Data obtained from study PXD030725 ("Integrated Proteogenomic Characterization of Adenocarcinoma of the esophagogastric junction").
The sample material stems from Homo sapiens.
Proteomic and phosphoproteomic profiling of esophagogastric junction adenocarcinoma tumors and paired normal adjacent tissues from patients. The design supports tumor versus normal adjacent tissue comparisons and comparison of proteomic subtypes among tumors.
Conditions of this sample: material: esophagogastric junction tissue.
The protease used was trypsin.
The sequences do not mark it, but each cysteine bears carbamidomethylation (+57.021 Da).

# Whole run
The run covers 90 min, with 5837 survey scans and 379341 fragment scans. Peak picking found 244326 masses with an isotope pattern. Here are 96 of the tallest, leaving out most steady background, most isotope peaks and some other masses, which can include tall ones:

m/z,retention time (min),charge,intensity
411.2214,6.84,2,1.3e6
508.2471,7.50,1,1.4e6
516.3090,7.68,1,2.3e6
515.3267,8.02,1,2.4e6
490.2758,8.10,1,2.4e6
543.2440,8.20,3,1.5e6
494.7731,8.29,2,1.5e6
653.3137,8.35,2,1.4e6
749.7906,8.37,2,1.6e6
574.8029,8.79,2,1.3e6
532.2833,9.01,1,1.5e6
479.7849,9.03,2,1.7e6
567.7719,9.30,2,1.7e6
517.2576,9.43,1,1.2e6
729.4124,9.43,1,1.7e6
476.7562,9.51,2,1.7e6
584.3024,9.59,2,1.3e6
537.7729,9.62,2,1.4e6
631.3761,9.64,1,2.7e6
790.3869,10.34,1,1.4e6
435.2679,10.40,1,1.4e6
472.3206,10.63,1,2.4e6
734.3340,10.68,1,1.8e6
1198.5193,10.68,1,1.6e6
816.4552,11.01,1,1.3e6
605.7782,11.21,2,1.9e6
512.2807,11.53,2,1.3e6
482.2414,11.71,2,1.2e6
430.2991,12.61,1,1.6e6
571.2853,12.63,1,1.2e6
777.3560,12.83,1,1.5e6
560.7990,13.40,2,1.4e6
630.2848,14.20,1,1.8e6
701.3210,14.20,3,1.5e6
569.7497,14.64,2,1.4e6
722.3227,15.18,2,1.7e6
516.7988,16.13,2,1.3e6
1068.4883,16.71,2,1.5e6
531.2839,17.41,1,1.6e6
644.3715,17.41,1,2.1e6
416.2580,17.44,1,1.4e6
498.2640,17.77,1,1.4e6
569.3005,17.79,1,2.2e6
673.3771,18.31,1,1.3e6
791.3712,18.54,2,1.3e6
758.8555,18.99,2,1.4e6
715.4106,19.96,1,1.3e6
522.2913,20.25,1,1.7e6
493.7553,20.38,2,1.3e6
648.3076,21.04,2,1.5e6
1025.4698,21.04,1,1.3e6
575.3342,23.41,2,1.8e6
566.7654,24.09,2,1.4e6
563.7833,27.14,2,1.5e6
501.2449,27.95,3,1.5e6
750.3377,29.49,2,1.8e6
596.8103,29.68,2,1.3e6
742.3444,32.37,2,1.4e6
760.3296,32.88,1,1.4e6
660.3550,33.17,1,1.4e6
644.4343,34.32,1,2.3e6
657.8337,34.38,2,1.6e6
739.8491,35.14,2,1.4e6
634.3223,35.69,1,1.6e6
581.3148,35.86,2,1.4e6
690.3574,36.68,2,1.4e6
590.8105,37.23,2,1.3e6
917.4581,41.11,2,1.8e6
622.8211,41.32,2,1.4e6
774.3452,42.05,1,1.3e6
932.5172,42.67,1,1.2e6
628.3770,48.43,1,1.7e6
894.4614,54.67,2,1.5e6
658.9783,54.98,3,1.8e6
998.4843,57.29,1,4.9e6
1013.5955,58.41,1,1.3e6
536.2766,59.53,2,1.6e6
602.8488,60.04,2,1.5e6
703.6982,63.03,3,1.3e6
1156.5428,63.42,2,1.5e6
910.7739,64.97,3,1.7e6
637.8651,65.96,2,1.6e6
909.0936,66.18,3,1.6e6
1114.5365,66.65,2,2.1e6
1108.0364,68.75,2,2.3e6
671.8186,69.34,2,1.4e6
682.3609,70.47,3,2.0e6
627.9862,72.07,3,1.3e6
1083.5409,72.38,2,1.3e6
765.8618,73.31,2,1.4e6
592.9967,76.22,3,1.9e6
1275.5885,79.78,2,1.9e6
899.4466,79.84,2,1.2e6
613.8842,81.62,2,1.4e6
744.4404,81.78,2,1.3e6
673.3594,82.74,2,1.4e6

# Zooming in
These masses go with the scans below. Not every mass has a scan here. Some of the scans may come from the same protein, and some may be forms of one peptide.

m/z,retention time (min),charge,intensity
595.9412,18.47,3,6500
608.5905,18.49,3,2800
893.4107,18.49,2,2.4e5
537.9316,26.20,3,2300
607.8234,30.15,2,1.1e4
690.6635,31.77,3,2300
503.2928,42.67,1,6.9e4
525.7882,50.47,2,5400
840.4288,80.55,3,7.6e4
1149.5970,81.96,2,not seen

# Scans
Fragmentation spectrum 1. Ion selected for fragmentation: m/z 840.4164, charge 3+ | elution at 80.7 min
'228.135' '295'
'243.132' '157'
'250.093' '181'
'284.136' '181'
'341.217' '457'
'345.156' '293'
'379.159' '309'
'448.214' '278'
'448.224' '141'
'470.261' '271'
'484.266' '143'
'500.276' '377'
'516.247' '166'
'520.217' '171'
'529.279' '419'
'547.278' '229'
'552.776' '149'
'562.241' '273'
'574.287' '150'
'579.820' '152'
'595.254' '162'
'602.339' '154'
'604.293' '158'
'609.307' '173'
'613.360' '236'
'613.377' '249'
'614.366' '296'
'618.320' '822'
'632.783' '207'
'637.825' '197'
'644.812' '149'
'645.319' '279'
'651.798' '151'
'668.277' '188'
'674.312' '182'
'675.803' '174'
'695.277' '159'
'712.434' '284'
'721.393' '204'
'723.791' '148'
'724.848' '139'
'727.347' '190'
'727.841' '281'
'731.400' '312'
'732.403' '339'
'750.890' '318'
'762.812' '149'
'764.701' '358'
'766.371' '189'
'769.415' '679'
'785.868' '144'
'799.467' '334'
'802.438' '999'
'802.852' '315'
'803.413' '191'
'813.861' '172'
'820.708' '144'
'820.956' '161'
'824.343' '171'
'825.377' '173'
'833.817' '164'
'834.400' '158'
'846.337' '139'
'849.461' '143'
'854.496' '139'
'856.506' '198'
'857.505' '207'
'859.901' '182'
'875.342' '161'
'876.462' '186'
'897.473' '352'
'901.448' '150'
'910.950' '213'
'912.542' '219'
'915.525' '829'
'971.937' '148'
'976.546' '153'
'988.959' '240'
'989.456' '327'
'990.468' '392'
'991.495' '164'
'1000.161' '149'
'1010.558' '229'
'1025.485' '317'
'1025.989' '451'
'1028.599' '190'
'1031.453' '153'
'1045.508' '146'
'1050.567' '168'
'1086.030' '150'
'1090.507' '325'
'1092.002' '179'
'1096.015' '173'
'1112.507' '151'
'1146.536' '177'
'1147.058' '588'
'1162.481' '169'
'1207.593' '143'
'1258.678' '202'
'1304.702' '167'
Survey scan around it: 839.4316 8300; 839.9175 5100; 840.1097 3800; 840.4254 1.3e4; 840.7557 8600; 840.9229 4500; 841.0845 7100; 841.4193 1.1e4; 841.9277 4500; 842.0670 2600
Assignment: INLEACSNEMVTFLQGELHVSK
Estimated confidence: 0.90
Next best: -
Annotated peaks: b2 228.135 | b3 341.217 | b4 470.261 | y20(3+) 764.701 | y7 769.415 | prec-18(3+) 834.400 | y8 897.473 | y16-17(2+) 901.448 | y9 1010.558 | y18(2+) 1025.485 | y18(2+) 13C 1025.989 | b9 1031.453 | y20(2+) 1146.536 | b10 1162.481 | y11 1258.678
Likely also present: CLAALTECAASGDGNILALAVDASR, charge 3, m/z 840.41; its peaks: b3 345.156 | y4 448.214 | b5 529.279 | y5 547.278 | y6 618.320 | y7 731.400 | y8 802.438 | y9 915.525 | y10 1028.599

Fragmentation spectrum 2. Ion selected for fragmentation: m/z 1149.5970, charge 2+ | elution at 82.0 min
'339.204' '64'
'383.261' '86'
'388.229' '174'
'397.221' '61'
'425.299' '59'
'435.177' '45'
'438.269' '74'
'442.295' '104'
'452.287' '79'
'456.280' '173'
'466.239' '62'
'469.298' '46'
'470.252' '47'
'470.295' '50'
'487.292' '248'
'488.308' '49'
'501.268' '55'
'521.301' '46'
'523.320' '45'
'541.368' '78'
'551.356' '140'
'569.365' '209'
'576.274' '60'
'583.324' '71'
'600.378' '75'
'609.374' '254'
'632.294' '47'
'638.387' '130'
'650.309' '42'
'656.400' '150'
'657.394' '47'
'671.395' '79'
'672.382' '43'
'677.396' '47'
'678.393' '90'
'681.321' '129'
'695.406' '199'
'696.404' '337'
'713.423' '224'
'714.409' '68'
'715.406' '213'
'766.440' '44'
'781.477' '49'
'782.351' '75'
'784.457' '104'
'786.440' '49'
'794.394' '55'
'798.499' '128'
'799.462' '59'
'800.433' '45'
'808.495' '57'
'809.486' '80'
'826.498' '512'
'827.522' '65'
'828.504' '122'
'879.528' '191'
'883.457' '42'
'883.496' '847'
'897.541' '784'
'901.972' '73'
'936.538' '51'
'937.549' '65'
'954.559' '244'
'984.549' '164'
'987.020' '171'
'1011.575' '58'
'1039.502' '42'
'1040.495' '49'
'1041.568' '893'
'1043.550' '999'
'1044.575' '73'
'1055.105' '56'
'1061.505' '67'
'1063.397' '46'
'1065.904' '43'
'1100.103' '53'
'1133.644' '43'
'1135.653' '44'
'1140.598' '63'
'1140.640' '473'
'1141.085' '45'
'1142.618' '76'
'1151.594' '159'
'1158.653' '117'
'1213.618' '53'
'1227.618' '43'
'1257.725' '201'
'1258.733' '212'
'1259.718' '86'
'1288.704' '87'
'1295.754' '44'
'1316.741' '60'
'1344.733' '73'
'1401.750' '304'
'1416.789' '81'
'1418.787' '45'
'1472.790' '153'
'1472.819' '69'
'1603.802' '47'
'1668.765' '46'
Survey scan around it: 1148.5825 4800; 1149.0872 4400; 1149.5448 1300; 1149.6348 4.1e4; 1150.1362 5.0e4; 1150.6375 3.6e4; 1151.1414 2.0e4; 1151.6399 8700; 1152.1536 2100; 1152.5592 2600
Assignment: VLPWLSPEVLQQNLQGYDAK
Estimated confidence: 0.40
Next best: -
Annotated peaks: b5 609.374 | b6-18 678.393 | y6 681.321 | b6 696.404 | y7 794.394 | y16(2+) 901.972 | y18(2+) 1043.550 | prec-18(2+) 1140.598 | prec-17(2+) 1141.085

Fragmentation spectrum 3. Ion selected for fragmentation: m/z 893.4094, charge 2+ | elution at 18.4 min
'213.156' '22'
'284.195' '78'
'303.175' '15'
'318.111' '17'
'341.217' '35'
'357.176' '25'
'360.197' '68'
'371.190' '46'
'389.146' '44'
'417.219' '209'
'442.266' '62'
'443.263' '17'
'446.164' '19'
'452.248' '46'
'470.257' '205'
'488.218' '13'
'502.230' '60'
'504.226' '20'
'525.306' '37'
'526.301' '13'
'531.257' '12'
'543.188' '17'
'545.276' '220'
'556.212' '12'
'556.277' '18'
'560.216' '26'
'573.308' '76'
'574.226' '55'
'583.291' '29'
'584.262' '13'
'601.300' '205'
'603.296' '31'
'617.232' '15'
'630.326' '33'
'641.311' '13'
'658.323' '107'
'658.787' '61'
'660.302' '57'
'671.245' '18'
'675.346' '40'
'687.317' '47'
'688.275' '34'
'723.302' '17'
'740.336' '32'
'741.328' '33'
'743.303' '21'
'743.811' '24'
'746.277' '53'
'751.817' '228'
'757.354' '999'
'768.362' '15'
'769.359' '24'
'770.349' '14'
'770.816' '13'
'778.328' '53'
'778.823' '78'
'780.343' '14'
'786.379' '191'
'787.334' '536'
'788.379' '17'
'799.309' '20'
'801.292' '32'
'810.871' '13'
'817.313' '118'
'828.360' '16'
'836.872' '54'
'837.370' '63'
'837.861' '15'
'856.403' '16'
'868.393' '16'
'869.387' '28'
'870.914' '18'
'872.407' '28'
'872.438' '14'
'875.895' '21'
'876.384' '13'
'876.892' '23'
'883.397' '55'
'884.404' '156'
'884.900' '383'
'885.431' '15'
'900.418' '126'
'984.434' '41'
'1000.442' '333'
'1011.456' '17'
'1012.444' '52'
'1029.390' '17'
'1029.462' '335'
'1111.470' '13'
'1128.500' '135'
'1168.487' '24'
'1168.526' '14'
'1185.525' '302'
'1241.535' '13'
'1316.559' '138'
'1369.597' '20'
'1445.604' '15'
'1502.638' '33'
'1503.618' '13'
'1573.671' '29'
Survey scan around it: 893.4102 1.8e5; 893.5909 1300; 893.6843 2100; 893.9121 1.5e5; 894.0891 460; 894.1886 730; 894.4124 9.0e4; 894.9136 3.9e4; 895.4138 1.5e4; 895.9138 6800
Assignment: LVAGEMGQNEPDQGGQR
Estimated confidence: 0.99
Next best: -
Annotated peaks: b2 213.156 | b3 284.195 | y2 303.175 | int. GEM 318.111 | b4 341.217 | int. VAGE 357.176 | y3 360.197 | int. AGEM 389.146 | y4 417.219 | a5 442.266 | b5-18 452.248 | b5 470.257 | y5 545.276 | a6 573.308 | b6-18 583.291 | y11-18(2+) 584.262 | b6 601.300 | a7 630.326 | b7 658.323 | y12(2+) 658.787 | y6 660.302 | y13(2+) 723.302 | y7-17 740.336 | y14-17(2+) 743.303 | y14-17(2+) 13C 743.811 | y14(2+) 751.817 | y7 757.354 | b8-18 768.362 | b8-17 769.359 | y15-18(2+) 778.328 | y15-17(2+) 778.823 | b8 786.379 | y15(2+) 787.334 | y16-17(2+) 828.360 | y16(2+) 836.872 | y16(2+) 13C 837.370 | y8-18 868.393 | b9-17 883.397 | prec-18(2+) 884.404 | prec-17(2+) 884.900 | b9 900.418 | y9 1000.442 | b10-18 1011.456 | b10-17 1012.444 | b10 1029.462 | y10-17 1111.470 | y10 1128.500 | y11-17 1168.487 | y11 1185.525 | b12 1241.535 | y12 1316.559 | b13 1369.597 | y13 1445.604 | y14 1502.638 | y15 1573.671

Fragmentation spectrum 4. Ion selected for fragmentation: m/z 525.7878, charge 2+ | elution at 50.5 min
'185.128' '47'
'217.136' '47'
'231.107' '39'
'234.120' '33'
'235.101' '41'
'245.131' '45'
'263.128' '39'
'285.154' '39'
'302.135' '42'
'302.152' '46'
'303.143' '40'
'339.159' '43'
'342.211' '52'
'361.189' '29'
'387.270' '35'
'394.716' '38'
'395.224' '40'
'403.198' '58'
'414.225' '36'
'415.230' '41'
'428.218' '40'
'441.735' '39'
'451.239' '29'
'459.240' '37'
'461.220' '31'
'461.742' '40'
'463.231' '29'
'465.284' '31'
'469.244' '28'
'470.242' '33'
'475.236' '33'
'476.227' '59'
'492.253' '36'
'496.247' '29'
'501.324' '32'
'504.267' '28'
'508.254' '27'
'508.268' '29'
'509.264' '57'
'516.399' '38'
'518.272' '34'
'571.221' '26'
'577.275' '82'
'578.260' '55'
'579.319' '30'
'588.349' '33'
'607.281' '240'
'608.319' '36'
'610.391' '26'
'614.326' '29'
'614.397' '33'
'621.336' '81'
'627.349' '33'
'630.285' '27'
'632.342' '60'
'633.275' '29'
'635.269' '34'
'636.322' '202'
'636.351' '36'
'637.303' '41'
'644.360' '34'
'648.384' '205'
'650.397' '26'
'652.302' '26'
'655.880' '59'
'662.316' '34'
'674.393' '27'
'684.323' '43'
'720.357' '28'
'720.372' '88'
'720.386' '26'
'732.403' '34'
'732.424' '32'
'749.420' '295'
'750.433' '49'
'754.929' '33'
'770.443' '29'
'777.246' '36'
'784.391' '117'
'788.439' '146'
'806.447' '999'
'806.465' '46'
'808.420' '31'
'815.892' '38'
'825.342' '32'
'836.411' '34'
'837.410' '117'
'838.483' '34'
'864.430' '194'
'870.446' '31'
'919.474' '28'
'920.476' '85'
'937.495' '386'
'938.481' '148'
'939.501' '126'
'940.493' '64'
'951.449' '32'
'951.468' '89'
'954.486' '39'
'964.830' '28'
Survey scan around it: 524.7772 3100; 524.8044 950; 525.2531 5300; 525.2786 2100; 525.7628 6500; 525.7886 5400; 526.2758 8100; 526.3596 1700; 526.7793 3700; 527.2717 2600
Assignment: LMGTFNVIR
Estimated confidence: 0.99
Next best: -
Annotated peaks: a2 217.136 | b2 245.131 | b3 302.152 | y3 387.270 | y7-17(2+) 395.224 | b4 403.198 | y8(2+) 469.244 | y4 501.324 | y5 648.384 | y6-17 732.403 | y6 749.420 | y7-18 788.439 | y7 806.447 | y8-18 919.474 | y8-17 920.476 | y8 937.495

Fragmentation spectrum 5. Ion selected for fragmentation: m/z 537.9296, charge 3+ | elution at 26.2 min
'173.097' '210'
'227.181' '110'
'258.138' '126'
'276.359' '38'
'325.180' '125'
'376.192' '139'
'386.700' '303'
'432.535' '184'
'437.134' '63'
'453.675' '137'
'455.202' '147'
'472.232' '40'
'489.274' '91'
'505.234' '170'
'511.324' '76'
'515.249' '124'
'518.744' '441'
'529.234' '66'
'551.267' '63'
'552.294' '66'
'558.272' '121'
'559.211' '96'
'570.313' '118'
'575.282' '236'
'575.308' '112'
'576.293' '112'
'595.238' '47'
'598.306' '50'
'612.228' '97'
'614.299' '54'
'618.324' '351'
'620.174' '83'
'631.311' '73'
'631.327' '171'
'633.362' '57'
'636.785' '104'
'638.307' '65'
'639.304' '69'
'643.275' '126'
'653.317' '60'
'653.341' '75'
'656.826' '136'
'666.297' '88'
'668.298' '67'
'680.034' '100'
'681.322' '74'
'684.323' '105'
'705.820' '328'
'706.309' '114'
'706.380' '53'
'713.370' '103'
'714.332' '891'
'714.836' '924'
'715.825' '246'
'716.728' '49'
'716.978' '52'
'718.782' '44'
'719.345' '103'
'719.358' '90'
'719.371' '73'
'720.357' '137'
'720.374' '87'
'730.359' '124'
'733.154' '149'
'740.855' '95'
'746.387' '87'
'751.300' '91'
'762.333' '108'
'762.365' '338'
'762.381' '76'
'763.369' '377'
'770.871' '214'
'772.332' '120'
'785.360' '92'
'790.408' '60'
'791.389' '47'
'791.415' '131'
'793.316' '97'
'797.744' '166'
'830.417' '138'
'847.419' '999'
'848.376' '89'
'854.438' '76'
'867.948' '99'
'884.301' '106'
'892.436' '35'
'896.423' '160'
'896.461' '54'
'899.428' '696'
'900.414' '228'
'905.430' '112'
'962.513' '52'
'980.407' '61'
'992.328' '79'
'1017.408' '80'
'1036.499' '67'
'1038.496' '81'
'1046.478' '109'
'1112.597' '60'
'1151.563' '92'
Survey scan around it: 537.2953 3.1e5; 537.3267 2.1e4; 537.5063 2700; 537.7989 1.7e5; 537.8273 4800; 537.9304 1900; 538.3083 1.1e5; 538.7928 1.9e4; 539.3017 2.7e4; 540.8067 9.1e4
Assignment: ALDYIHHMGYVHR
Estimated confidence: 0.99
Next best: -
Annotated peaks: y8(2+) 518.744 | int. YIHH 551.267 | y9(2+) 575.282 | b5 576.293 | y5-17 614.299 | y5 631.327 | y10(2+) 656.826 | y11-17(2+) 705.820 | b6 713.370 | y11(2+) 714.332 | y11(2+) 13C 714.836 | b12(2+) 719.345 | y6 762.365 | y12(2+) 770.871 | y7 899.428 | y8 1036.499 | b9 1038.496

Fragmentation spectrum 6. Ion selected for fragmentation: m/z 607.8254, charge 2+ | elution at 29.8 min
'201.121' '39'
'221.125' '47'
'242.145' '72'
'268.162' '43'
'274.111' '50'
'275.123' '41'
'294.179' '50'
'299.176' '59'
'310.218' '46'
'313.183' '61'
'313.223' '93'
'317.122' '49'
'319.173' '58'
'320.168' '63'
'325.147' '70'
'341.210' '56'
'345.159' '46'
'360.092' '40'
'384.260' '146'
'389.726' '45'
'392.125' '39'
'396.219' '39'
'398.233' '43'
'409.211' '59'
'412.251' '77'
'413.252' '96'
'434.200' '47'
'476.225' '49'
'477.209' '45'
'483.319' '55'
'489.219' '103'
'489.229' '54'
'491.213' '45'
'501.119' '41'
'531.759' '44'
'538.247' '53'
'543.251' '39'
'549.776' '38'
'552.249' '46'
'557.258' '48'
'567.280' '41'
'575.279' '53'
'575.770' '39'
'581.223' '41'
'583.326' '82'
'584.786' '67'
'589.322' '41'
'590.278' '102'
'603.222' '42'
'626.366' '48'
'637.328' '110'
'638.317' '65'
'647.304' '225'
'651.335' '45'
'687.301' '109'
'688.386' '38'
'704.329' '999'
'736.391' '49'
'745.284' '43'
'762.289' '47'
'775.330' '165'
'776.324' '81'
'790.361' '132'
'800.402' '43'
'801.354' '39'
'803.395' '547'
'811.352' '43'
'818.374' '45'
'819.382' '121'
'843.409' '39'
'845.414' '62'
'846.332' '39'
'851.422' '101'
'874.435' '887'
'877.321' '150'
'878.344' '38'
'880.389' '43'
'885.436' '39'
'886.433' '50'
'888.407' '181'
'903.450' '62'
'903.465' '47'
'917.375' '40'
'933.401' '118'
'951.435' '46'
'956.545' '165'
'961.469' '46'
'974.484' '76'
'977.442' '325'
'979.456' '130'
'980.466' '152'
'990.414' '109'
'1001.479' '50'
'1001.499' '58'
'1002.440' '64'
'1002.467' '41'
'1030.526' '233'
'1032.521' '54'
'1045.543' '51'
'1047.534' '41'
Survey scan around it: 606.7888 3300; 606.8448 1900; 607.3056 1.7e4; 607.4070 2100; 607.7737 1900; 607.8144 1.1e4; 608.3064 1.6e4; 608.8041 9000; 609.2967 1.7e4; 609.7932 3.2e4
Assignment: ALGVAVGGGVDGSR
Estimated confidence: 0.99
Next best: -
Annotated peaks: b3 242.145 | a4 313.223 | y3 319.173 | b4 341.210 | a5 384.260 | b5 412.251 | y4 434.200 | y6 590.278 | y7 647.304 | y8-17 687.301 | y8 704.329 | y9 803.395 | y10 874.435 | y12 1030.526

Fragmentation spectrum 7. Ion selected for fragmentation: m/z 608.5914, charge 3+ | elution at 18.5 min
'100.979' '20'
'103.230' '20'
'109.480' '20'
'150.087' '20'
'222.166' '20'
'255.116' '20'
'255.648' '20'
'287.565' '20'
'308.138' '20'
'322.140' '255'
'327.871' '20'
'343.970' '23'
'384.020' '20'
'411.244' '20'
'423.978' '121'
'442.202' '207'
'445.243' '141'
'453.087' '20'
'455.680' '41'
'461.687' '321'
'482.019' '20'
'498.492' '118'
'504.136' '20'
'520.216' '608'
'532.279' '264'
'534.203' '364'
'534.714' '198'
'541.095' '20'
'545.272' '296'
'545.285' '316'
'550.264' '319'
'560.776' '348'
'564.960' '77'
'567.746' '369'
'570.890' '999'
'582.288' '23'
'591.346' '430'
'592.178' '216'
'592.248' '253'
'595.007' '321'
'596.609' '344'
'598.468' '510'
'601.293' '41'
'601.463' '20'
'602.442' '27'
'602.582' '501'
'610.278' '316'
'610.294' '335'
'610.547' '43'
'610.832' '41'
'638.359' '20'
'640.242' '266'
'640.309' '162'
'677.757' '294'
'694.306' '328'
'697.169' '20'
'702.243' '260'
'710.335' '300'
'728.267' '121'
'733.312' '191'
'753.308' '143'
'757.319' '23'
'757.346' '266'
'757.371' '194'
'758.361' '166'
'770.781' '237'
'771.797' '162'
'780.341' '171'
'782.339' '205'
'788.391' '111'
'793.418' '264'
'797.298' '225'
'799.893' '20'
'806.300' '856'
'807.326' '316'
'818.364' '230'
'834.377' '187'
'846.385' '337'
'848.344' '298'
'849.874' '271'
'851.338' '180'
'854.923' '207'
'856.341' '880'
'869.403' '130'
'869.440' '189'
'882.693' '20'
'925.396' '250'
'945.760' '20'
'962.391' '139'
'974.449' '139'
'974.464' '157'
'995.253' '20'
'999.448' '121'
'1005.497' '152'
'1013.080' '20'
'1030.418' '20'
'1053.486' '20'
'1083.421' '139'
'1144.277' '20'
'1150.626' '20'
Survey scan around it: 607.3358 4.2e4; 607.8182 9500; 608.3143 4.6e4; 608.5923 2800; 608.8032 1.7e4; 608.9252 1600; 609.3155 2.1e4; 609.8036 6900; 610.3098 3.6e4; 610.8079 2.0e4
Assignment: unidentified

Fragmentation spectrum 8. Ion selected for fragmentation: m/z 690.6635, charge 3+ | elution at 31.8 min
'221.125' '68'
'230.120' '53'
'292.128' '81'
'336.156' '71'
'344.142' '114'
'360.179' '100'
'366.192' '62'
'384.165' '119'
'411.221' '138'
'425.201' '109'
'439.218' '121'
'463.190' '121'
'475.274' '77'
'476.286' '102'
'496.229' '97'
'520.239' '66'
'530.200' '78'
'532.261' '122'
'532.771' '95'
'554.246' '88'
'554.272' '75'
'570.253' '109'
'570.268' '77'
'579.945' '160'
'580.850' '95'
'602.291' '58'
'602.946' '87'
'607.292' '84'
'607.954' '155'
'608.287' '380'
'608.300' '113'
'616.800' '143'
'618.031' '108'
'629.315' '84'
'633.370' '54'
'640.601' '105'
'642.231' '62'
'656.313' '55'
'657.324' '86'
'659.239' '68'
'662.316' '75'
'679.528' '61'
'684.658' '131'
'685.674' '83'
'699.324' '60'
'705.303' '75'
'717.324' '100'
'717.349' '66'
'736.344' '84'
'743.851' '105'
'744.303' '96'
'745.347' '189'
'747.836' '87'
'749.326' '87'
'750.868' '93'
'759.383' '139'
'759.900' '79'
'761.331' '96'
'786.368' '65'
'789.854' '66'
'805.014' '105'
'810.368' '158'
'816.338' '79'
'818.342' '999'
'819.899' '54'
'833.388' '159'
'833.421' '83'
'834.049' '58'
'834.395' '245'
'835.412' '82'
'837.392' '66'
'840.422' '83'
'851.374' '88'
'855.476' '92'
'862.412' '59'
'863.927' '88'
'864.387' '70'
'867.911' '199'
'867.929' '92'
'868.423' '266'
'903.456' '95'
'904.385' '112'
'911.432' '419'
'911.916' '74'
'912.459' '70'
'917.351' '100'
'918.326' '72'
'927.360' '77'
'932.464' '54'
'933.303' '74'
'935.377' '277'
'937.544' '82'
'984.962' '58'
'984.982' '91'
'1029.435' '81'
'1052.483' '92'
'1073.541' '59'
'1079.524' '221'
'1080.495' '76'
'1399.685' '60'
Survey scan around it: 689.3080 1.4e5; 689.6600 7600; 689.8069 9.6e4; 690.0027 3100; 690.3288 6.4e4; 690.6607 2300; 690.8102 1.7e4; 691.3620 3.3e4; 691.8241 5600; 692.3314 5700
Assignment: TFSPHFHHFVEQCLQR
Estimated confidence: 0.90
Next best: -
Annotated peaks: a2 221.125 | b3 336.156 | b8(2+) 496.229 | b5 570.268 | y14(3+) 607.954 | prec-18(3+) 684.658 | b6-18 699.324 | b6 717.324 | b12(2+) 747.836 | y11(2+) 750.868 | y6 833.388 | y13(2+) 867.911 | y14(2+) 911.432 | y7 932.464 | y15(2+) 984.962 | y8 1079.524

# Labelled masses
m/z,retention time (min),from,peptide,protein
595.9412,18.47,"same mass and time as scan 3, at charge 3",LVAGEMGQNEPDQGGQR,HSD17B10
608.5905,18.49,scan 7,unknown,-
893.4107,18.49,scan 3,LVAGEMGQNEPDQGGQR,HSD17B10
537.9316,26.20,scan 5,ALDYIHHMGYVHR,STRADA
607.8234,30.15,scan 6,ALGVAVGGGVDGSR,STX18
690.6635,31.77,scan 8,TFSPHFHHFVEQCLQR,STRADA
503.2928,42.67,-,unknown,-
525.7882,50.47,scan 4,LMGTFNVIR,HSD17B10
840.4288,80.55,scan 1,INLEACSNEMVTFLQGELHVSK,STRADA
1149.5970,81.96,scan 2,VLPWLSPEVLQQNLQGYDAK (only a guess),"STRADA, if the peptide is right"

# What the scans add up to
- Scans 1, 5 and 8: 3 peptides of STE20-related kinase adapter protein alpha (STRADA, Q7RTN6). These scans cover residues 102-123, 182-194 and 347-362 of its 431 residues. Scan 2 may belong here too.
- Scans 3 and 4: 2 peptides of 3-hydroxyacyl-CoA dehydrogenase type-2 (HSD17B10, Q99714). These scans cover residues 122-147 of its 261 residues.